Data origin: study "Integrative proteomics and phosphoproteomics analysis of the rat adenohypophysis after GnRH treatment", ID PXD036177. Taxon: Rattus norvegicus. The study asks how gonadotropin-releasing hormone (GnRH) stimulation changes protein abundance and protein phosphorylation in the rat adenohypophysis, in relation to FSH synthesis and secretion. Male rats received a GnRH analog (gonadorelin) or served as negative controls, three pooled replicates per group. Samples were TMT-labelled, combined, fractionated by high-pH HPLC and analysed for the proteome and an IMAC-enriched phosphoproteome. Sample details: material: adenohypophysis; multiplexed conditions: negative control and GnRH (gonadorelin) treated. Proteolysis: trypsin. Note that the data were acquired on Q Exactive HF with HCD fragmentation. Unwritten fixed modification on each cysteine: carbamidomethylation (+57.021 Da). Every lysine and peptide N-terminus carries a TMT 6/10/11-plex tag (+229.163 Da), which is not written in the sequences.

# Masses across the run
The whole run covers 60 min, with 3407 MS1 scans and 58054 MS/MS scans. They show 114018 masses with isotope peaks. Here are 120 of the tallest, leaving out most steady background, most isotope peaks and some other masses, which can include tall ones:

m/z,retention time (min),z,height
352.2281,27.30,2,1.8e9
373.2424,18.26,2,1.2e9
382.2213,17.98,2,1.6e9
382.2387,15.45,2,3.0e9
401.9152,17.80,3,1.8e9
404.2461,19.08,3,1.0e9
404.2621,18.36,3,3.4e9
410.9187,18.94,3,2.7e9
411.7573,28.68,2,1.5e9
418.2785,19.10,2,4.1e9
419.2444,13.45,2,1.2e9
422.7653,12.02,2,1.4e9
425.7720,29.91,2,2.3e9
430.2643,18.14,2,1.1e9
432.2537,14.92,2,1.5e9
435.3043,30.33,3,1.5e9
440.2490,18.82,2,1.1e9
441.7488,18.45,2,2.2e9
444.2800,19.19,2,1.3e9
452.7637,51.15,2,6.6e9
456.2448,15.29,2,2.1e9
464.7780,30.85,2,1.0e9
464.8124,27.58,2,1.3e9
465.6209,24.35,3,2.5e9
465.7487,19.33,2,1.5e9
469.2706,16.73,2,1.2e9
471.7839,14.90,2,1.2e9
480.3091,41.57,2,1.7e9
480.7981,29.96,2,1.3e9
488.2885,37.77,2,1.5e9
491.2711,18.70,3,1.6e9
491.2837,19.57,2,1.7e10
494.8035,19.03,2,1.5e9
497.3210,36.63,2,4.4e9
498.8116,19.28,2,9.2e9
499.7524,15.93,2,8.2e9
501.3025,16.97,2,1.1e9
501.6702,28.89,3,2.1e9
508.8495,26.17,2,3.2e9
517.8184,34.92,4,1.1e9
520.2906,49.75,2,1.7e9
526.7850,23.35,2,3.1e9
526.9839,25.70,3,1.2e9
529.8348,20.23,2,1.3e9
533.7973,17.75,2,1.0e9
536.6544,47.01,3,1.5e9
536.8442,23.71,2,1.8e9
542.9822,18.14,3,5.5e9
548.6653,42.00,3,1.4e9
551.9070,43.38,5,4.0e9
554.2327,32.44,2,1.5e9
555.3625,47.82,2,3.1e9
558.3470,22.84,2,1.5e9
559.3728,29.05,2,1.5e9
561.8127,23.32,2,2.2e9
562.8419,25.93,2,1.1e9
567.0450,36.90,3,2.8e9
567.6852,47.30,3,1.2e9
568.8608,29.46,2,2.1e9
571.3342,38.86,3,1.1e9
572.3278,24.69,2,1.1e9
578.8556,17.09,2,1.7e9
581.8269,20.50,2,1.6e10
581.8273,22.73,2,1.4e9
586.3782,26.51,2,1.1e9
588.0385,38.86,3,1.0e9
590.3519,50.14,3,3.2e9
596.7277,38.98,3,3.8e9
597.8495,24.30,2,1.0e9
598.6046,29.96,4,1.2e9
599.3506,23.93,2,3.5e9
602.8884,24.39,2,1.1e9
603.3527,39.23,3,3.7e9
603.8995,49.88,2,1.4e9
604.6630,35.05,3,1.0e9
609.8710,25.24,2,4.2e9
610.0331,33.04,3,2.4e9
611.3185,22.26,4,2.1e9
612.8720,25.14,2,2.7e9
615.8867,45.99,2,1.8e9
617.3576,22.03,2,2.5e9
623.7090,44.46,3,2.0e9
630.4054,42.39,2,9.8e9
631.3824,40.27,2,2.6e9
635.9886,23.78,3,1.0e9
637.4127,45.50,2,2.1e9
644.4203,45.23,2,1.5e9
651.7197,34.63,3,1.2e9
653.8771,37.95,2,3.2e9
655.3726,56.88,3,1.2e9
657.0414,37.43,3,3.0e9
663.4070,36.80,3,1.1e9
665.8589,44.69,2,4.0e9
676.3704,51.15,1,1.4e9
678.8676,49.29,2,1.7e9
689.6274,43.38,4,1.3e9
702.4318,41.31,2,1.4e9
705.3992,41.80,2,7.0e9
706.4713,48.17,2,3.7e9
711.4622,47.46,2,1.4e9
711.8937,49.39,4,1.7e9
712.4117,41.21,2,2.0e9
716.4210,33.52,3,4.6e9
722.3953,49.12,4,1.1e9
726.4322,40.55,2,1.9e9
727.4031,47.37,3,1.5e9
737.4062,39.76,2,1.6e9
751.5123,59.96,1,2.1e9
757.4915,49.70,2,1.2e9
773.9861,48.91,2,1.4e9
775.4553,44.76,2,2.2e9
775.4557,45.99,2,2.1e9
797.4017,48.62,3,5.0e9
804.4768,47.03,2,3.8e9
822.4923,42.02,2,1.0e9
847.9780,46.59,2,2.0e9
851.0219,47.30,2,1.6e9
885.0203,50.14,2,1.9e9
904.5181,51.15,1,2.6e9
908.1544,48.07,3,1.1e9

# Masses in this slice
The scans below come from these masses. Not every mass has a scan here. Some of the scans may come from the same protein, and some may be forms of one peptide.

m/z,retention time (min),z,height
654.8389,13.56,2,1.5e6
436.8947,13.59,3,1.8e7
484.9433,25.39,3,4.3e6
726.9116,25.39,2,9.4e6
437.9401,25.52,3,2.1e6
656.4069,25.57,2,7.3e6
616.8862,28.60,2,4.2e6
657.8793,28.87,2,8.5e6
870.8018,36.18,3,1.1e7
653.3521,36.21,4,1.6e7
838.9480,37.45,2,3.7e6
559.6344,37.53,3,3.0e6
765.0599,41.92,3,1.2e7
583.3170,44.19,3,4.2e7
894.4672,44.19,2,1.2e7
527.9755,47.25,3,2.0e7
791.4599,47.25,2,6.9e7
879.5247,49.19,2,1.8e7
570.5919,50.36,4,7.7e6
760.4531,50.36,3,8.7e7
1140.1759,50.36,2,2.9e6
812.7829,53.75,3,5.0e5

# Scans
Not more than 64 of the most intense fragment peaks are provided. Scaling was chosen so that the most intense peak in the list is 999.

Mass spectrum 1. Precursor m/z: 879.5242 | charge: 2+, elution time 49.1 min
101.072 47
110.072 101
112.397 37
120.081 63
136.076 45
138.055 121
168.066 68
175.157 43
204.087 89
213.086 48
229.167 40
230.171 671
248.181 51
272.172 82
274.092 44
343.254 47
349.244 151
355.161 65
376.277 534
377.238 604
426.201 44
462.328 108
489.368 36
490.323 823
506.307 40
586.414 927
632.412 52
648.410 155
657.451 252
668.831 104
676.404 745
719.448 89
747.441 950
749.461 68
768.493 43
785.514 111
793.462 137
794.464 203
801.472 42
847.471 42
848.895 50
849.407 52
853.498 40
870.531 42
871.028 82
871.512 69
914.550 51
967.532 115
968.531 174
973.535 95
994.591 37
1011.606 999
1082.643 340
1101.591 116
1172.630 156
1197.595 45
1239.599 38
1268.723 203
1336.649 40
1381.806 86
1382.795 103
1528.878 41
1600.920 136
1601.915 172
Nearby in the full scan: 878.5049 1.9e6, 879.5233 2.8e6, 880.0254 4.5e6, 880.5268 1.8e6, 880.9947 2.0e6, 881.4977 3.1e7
Interpreted peaks: 101.07 imm Q | 120.08 imm F | 230.17 tag ion | 349.24 a1 | 355.16 int(PEQ) | 376.28 y1 | 377.24 b1 | 426.20 int(APEQ) | 462.33 a2 | 490.32 b2 | 506.31 y7²⁺ | 586.41 y3 | 648.41 a3 | 657.45 y4 | 676.40 b3 | 719.45 a4 | 747.44 b4 | 785.51 y5 | 914.55 y6 | 973.54 b6 | 1011.61 y7 | 1082.64 y8 | 1101.59 b7 | 1172.63 b8 | 1268.72 y9 | 1381.81 y10
Putative IDs:
1) FLWAPEQAPLK, very strong

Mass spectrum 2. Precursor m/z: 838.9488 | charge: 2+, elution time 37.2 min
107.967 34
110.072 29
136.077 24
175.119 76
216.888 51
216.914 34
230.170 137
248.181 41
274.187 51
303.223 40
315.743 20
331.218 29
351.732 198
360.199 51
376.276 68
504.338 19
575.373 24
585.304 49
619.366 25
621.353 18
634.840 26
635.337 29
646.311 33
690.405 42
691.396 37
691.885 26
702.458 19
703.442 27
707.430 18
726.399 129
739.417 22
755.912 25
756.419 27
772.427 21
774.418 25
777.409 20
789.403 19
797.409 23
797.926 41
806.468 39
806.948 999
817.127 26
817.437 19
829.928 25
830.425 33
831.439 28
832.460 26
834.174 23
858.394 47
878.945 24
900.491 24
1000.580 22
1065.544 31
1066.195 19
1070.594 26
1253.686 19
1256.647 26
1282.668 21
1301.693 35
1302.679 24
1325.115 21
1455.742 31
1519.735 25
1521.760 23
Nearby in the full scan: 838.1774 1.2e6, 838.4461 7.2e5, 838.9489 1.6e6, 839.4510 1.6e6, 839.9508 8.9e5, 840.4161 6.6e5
Interpreted peaks: 175.12 y1 | 230.17 tag ion | 303.22 a1 | 331.22 b1 | 360.20 y3 | 585.30 y5-NH3 | 772.43 y7 | 777.41 b5 | 806.95 p-CH4SO²⁺ | 830.43 p-NH3²⁺ | 900.49 y8 | 1070.59 y10 | 1253.69 b10-CH4SO | 1282.67 y12-CH4SO
Putative IDs:
1) TM[+15.9949]EAVQGLLEQGR, strong

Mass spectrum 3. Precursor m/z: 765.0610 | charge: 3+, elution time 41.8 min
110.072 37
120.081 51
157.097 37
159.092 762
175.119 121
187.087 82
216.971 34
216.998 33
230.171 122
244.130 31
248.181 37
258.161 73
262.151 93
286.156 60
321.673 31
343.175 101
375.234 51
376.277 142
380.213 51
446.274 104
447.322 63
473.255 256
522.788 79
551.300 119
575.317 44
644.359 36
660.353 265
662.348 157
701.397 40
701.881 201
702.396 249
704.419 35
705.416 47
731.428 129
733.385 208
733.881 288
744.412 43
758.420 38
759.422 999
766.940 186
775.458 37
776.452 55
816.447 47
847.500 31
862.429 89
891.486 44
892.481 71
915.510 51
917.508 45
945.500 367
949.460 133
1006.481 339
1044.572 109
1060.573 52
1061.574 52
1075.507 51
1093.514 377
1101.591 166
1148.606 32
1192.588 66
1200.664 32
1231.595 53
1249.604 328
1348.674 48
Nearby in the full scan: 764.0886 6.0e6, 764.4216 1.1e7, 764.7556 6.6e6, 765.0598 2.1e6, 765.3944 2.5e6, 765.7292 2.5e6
Interpreted peaks: 157.10 int(GV) | 159.09 imm W | 175.12 y1 | 230.17 tag ion | 244.13 int(GVS) | 258.16 int(VW-CO) | 262.15 y2 | 286.16 int(VW) | 343.18 int(GVW) | 375.23 y3 | 446.27 y4 | 575.32 y5 | 660.35 b5 | 662.35 y6 | 731.43 a6 | 733.39 y7 | 759.42 b6 | 862.43 y8 | 917.51 a7 | 945.50 b7 | 949.46 y9 | 1006.48 y10 | 1044.57 b8 | 1075.51 y11-H2O | 1093.51 y11 | 1101.59 b9 | 1192.59 y12 | 1200.66 b10 | 1231.60 y13-H2O | 1249.60 y13 | 1348.67 y14
Putative IDs:
1) GTNTGVWVGVSGSEASEALSR, very strong

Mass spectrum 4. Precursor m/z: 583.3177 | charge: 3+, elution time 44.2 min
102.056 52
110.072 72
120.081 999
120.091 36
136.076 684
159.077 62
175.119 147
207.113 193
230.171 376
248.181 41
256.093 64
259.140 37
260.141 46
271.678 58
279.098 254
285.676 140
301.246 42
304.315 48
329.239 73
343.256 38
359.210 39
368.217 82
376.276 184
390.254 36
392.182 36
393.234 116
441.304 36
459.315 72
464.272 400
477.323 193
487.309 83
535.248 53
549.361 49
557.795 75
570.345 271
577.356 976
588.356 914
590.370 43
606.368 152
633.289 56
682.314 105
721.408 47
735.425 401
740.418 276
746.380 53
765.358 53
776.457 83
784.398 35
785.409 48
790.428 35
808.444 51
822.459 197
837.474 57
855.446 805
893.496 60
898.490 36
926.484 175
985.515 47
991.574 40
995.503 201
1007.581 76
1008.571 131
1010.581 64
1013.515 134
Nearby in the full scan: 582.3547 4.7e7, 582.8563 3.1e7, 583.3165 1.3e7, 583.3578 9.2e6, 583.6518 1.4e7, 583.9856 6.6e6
Interpreted peaks: 102.06 imm E | 120.08 imm F | 136.08 imm Y | 159.08 int(AS) | 230.17 tag ion | 279.10 int(YD) | 285.68 y3-H2O²⁺ | 359.21 y4-H2O²⁺ | 368.22 y4²⁺ | 376.28 y1 | 392.18 int(LYD) | 393.23 b1 | 441.30 y2-H2O | 459.32 y2 | 464.27 b2 | 549.36 a3 | 570.35 y3-H2O | 577.36 b3 | 588.36 y3 | 735.43 y4 | 740.42 b4 | 822.46 y5 | 855.45 b5 | 893.50 y6 | 898.49 a6 | 926.48 b6 | 985.52 a7 | 995.50 b7-H2O | 1013.52 b7
Putative IDs:
1) YALYDASFET[-18.0106]K, weak
2) YALYDASFE[-18.0106]TK, weak

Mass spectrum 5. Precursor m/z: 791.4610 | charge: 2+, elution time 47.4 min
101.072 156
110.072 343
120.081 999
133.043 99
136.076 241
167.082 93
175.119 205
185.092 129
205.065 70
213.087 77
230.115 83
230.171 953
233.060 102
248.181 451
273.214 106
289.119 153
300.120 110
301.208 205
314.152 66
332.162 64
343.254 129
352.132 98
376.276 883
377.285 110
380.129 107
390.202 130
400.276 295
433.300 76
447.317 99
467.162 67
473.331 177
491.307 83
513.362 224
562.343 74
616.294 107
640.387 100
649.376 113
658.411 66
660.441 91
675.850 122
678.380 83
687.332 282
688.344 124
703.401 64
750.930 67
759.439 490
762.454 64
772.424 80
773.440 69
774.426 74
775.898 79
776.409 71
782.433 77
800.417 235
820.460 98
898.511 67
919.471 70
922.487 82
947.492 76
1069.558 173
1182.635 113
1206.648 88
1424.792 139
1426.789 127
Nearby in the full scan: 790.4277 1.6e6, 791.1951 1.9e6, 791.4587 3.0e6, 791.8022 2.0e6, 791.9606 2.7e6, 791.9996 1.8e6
Interpreted peaks: 120.08 imm F | 133.04 imm C(cam) | 230.17 tag ion | 273.21 a1 | 301.21 b1 | 376.28 y1 | 400.28 b2 | 491.31 y2 | 513.36 b3 | 562.34 y3 | 649.38 y4 | 660.44 b4 | 762.45 y5 | 820.46 b5 | 922.49 y6 | 1069.56 y7 | 1182.64 y8 | 1206.65 b9
Putative IDs:
1) AVIFCLSADK, very strong

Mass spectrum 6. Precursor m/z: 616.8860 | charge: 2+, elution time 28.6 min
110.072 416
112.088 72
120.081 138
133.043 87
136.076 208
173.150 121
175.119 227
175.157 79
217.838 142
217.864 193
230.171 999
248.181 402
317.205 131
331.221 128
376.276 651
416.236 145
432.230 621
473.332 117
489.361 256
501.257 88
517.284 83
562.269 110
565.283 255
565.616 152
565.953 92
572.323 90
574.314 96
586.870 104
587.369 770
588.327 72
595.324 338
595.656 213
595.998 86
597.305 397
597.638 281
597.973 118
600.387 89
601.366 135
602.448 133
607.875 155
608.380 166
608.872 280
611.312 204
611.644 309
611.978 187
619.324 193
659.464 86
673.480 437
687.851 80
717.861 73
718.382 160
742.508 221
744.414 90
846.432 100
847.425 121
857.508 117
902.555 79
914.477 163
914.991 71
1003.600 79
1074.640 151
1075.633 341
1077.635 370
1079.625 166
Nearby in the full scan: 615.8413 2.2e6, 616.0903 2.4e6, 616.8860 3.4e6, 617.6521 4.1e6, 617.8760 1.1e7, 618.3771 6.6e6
Interpreted peaks: 230.17 tag ion | 331.22 b1 | 376.28 y1 | 489.36 y2 | 574.31 b3 | 602.45 y3 | 607.88 p-H2O²⁺ | 608.38 p-NH3²⁺ | 659.46 y4 | 744.41 b5 | 857.51 b6 | 902.56 y6
Putative IDs:
1) TNEGILK, strong

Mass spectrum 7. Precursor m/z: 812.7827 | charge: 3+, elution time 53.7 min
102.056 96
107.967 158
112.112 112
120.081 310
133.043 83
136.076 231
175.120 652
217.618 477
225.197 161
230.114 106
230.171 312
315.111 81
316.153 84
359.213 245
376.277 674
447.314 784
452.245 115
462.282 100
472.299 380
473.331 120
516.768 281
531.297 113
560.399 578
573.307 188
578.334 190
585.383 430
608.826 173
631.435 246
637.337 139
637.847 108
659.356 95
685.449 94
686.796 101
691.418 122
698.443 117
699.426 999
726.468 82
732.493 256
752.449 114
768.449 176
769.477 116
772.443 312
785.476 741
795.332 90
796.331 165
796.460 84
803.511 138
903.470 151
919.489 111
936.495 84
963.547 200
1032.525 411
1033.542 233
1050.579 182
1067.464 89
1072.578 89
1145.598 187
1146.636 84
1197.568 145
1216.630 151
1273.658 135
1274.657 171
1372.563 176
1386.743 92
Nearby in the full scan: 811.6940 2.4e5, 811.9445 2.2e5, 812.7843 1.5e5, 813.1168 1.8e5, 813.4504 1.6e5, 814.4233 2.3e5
Interpreted peaks: 102.06 imm E | 133.04 imm C(cam) | 230.17 tag ion | 376.28 y1 | 447.31 y2 | 531.30 b3 | 560.40 y3 | 631.44 y4 | 637.85 y11-NH3²⁺ | 659.36 b4 | 732.49 y5 | 772.44 b5 | 803.51 y6 | 903.47 b6 | 963.55 y7 | 1032.53 b7 | 1033.54 y8-NH3 | 1050.58 y8 | 1145.60 b8 | 1146.64 y9-NH3 | 1216.63 b9 | 1273.66 b10 | 1274.66 b10 13C | 1386.74 b11
Putative IDs:
1) SVDQLMELAGLSCATAIAK, very strong

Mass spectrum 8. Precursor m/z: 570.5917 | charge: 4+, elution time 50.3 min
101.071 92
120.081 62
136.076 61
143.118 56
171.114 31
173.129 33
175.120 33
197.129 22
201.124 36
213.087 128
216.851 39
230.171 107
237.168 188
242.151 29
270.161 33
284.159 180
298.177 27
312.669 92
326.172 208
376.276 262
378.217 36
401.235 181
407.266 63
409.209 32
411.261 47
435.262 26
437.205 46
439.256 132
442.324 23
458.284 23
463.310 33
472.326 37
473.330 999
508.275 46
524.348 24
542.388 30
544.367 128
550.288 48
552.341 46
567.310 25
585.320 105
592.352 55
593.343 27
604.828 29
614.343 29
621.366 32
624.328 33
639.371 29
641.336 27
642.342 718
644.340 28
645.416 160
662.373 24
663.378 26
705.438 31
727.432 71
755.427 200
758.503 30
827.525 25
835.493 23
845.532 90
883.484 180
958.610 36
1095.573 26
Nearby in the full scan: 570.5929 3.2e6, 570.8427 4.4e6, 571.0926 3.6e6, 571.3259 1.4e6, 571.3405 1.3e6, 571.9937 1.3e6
Interpreted peaks: 101.07 imm Q | 143.12 int(GI-CO) | 171.11 int(GI) | 173.13 int(IS-CO) | 201.12 int(IS) | 213.09 int(PD) | 230.17 tag ion | 237.17 y2²⁺ | 242.15 int(IQ) | 326.17 int(PDL) | 376.28 y1 | 401.24 b2 | 439.26 int(PDLL) | 473.33 y2 | 544.37 y3 | 552.34 int(PDLLI) | 567.31 b4-H2O | 585.32 b4 | 614.34 a5 | 624.33 b5-H2O | 639.37 int(PDLLIS) | 642.34 b5 | 645.42 y4 | 727.43 a6 | 755.43 b6 | 758.50 y5 | 827.53 y6-H2O | 845.53 y6 | 883.48 b7 | 958.61 y7 | 1095.57 b9
Putative IDs:
1) GNPSGIQPDLLISLTAPK, very strong

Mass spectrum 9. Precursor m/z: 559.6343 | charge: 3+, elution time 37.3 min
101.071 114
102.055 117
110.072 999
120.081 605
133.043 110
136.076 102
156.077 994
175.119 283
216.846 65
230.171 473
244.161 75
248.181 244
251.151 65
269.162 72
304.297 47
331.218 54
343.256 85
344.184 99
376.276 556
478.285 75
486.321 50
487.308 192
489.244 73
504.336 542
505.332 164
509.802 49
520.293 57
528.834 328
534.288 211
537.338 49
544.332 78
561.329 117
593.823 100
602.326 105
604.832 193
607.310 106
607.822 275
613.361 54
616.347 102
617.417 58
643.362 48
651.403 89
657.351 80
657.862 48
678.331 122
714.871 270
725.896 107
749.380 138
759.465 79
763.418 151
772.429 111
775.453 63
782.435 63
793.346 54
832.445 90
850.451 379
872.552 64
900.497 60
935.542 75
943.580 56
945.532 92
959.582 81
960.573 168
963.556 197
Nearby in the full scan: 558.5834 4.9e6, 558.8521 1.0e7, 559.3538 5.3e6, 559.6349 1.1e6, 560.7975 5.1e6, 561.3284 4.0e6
Same neutral mass as scan 2, in a different charge state and at about the same time. Recurring here: that scan's b1, y1, y7 and y8.
Interpreted peaks: 101.07 imm Q | 102.06 imm E | 175.12 y1 | 230.17 tag ion | 331.22 b1 | 489.24 y4 | 602.33 y5 | 678.33 b4 | 772.43 y7 | 900.50 y8
Putative IDs:
1) TM[+15.9949]EAVQGLLEQGR, strong

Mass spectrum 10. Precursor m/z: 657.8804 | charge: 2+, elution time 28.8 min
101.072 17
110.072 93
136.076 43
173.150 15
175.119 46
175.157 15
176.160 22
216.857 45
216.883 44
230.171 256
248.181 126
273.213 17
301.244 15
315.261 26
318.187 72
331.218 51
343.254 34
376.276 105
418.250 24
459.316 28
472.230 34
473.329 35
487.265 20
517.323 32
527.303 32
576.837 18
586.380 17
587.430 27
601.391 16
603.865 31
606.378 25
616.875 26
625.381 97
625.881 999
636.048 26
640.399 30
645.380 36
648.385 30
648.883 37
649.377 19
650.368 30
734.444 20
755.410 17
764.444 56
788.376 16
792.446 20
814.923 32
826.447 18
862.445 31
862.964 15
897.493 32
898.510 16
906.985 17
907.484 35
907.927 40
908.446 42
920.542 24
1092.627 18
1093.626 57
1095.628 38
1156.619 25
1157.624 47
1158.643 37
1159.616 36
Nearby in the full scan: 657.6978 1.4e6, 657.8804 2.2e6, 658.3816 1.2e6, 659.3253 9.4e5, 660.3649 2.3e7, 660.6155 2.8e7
Interpreted peaks: 101.07 imm Q | 230.17 tag ion | 331.22 b1 | 376.28 y1 | 418.25 b2 | 459.32 y2-CH4SO | 517.32 b3 | 606.38 y3-CH4SO | 625.88 p-CH4SO²⁺ | 645.38 b4 | 734.44 y4-CH4SO | 792.45 b5 | 920.54 y6-CH4SO
Putative IDs:
1) TSVQFM[+15.9949]K, moderate

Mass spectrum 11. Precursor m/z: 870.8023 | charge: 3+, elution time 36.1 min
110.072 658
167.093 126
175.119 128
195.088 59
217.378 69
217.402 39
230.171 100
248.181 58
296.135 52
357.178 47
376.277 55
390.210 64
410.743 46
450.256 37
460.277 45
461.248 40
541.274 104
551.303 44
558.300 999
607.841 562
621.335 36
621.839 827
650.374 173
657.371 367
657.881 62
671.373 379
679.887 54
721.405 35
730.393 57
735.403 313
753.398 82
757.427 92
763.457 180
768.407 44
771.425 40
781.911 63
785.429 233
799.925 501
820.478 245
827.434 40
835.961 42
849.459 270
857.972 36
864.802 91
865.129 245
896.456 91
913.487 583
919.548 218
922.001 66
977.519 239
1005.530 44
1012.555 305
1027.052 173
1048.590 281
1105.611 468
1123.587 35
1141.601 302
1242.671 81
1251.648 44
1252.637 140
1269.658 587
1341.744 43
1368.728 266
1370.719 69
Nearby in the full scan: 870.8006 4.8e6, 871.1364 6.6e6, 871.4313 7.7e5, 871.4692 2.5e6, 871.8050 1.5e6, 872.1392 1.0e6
Interpreted peaks: 110.07 imm H | 167.09 int(GH-CO) | 175.12 y1 | 195.09 int(GH) | 230.17 tag ion | 357.18 int(VQE) | 390.21 y3 | 450.26 b2 | 461.25 y4 | 541.27 y5-NH3 | 551.30 b3 | 558.30 y5 | 621.84 b10²⁺ | 650.37 b4 | 657.37 y6 | 671.37 b11²⁺ | 735.40 b12²⁺ | 753.40 y13²⁺ | 763.46 b5 | 768.41 y7-NH3 | 781.91 y14²⁺ | 785.43 y7 | 799.93 b13²⁺ | 820.48 b6 | 849.46 b14²⁺ | 864.80 p-H2O³⁺ | 865.13 p-NH3³⁺ | 896.46 y8-NH3 | 913.49 y8 | 919.55 b7 | 977.52 b16²⁺ | 1012.56 y9 | 1027.05 b17²⁺ | 1048.59 b8 | 1105.61 b9 | 1123.59 y10-H2O | 1141.60 y10 | 1242.67 b10 | 1251.65 y11-H2O | 1252.64 y11-NH3 | 1269.66 y11 | 1341.74 b11 | 1368.73 y12
Putative IDs:
1) GYTVLGVEGHVQEVQQVPASQR, very strong

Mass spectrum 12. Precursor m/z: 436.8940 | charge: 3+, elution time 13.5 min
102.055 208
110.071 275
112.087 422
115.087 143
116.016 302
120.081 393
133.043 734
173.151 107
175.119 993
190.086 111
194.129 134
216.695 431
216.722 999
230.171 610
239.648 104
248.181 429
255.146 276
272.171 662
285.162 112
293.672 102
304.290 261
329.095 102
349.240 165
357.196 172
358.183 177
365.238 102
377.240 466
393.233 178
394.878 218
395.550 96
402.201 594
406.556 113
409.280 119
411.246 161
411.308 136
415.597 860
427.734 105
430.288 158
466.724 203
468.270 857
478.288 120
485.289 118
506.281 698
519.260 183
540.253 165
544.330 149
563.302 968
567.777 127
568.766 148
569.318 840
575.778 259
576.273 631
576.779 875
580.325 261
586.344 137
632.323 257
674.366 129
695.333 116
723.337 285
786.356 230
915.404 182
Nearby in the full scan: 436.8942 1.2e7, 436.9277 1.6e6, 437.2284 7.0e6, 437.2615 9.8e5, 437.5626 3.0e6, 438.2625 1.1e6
Interpreted peaks: 102.06 imm E | 112.09 imm R-NH3 | 120.08 imm F | 133.04 imm C(cam) | 175.12 y1 | 230.17 tag ion | 255.15 y2-NH3 | 272.17 y2 | 285.16 y5-NH3²⁺ | 293.67 y5²⁺ | 349.24 a1 | 377.24 b1 | 402.20 y7²⁺ | 411.25 y3-NH3 | 466.72 y8²⁺ | 468.27 y4-NH3 | 478.29 a2 | 485.29 y4 | 506.28 b2 | 519.26 b7²⁺ | 563.30 b3 | 567.78 b8²⁺ | 569.32 y5-NH3 | 586.34 y5 | 723.34 b4 | 786.36 y7-NH3 | 915.40 y8-NH3
Putative IDs:
1) FEGCTGRPR, very strong

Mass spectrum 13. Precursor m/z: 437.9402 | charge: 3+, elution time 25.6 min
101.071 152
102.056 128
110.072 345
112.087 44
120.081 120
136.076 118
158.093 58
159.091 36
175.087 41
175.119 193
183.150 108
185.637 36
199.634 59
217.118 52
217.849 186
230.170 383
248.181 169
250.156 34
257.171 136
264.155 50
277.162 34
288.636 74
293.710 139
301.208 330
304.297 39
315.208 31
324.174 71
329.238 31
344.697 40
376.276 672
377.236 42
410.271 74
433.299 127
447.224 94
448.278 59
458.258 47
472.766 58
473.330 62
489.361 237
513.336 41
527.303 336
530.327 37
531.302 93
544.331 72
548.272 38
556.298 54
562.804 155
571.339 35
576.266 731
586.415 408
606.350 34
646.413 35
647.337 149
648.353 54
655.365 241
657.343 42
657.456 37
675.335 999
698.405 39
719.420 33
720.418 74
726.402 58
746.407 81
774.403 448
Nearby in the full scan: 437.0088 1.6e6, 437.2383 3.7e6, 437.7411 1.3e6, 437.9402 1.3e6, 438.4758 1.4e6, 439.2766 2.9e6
Compared with scan 1, this peptide measures about 446.24 Da lighter. Recurring here: scan 1's y1, y3 and y4. Shifted by that mass: that scan's b4 to 301.21 (b1 here), b6 to 527.30 (b3 here), b7 to 655.37 (b4 here), b8 to 726.40 (b5 here).
Interpreted peaks: 101.07 imm Q | 102.06 imm E | 230.17 tag ion | 293.71 y3²⁺ | 301.21 b1 | 376.28 y1 | 489.36 y2 | 527.30 b3 | 586.42 y3 | 655.37 b4 | 657.46 y4 | 698.41 a5 | 726.40 b5
Putative IDs:
1) APEQAPLK, very strong

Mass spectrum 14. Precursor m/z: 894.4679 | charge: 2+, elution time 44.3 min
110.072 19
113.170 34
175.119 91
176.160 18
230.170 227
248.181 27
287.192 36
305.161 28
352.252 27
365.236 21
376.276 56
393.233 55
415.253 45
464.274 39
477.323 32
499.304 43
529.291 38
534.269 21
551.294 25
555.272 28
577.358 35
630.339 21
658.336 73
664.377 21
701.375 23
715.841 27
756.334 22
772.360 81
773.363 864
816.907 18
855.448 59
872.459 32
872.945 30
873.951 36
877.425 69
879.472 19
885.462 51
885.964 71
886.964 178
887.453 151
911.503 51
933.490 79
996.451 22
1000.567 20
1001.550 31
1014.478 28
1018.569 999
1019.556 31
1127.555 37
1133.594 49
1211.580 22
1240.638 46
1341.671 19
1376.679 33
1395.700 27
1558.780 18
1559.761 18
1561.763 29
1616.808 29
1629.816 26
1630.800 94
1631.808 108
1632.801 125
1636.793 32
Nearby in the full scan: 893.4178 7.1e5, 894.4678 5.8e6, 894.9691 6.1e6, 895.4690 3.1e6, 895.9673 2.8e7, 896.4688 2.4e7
Interpreted peaks: 230.17 tag ion | 365.24 a1 | 376.28 y1 | 393.23 b1 | 464.27 b2 | 477.32 y2 | 577.36 b3 | 855.45 b5 | 885.46 p-H2O²⁺ | 885.96 p-NH3²⁺ | 933.49 y6 | 1211.58 y8 | 1395.70 y10
Putative IDs:
1) YALYDASFETK with a sodium ion in place of a proton (+21.982 Da); the site is not settled, weak

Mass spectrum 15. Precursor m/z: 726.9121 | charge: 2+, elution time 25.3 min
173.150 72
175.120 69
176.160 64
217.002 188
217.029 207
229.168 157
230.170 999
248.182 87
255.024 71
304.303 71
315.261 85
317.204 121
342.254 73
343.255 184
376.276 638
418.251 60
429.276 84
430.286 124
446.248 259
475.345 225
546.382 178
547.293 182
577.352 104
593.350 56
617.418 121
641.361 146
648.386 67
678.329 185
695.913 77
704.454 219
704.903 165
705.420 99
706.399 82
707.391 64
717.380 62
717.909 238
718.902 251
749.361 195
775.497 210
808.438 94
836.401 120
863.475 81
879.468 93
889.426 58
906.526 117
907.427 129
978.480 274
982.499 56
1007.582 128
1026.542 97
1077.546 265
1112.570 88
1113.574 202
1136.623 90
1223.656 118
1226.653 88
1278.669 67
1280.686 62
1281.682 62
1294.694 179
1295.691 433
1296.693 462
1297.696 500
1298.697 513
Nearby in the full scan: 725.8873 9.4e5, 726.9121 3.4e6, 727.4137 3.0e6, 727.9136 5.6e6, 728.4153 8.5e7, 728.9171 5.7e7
Interpreted peaks: 230.17 tag ion | 317.20 b1 | 376.28 y1 | 418.25 a2 | 446.25 b2 | 475.35 y2 | 546.38 y3 | 547.29 b3 | 617.42 y4 | 678.33 b4 | 704.45 y5 | 717.91 p-H2O²⁺ | 749.36 b5 | 775.50 y6 | 836.40 b6 | 889.43 b7-H2O | 906.53 y7 | 907.43 b7 | 978.48 b8 | 1007.58 y8 | 1077.55 b9 | 1136.62 y9
Putative IDs:
1) SETMASAAVK, very strong

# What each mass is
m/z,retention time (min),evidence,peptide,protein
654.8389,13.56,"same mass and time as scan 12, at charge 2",FEGCTGRPR,Cdh1
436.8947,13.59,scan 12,FEGCTGRPR,Cdh1
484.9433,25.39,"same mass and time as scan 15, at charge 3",SETMASAAVK,Naxe
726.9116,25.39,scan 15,SETMASAAVK,Naxe
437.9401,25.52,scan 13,APEQAPLK,Dstn
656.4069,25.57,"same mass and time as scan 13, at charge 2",APEQAPLK,Dstn
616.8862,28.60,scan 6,TNEGILK,Cdh1 (or a close relative)
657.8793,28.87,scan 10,TSVQFM[+15.9949]K (uncertain),"Fasn, if the peptide is right"
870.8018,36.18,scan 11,GYTVLGVEGHVQEVQQVPASQR,Fasn
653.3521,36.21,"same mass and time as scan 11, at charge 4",GYTVLGVEGHVQEVQQVPASQR,Fasn
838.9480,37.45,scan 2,TM[+15.9949]EAVQGLLEQGR,Fasn
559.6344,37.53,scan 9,TM[+15.9949]EAVQGLLEQGR,Fasn
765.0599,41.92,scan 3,GTNTGVWVGVSGSEASEALSR,Fasn
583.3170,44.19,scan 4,YALYDASFET[-18.0106]K (site uncertain),Dstn
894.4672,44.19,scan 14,"YALYDASFETK plus a sodium ion in place of a proton (+21.982 Da), site not determined (only a guess)","Dstn, if the peptide is right"
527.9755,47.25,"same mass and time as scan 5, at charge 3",AVIFCLSADK,Dstn
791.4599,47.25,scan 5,AVIFCLSADK,Dstn
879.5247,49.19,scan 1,FLWAPEQAPLK,Dstn
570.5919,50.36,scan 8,GNPSGIQPDLLISLTAPK,Naxe
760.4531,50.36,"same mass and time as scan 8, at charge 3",GNPSGIQPDLLISLTAPK,Naxe
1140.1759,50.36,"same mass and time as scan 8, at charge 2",GNPSGIQPDLLISLTAPK,Naxe
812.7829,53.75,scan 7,SVDQLMELAGLSCATAIAK,Naxe

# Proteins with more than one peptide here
- Scans 1, 4, 5 and 13: 4 peptides of Destrin (Dstn, Q7M0E3). These scans cover residues 35-44, 82-92 and 102-112 of its 165 residues. Scan 14 may belong here too.
- Scans 2, 3, 9 and 11: 3 peptides of Fatty acid synthase (Fasn, P12785). These scans cover residues 102-122, 430-442 and 469-490 of its 2505 residues. Scan 10 may belong here too.
- Scans 6 and 12: 2 peptides of Cadherin-1 (Cdh1, Q9R0T4). These scans cover residues 61-69 and 435-441 of its 886 residues. 1 of the peptides could also come from a close relative.
- Scans 7, 8 and 15: 3 peptides of NAD(P)H-hydrate epimerase (Naxe, B0BNM1). These scans cover residues 43-52, 73-91 and 222-239 of its 282 residues.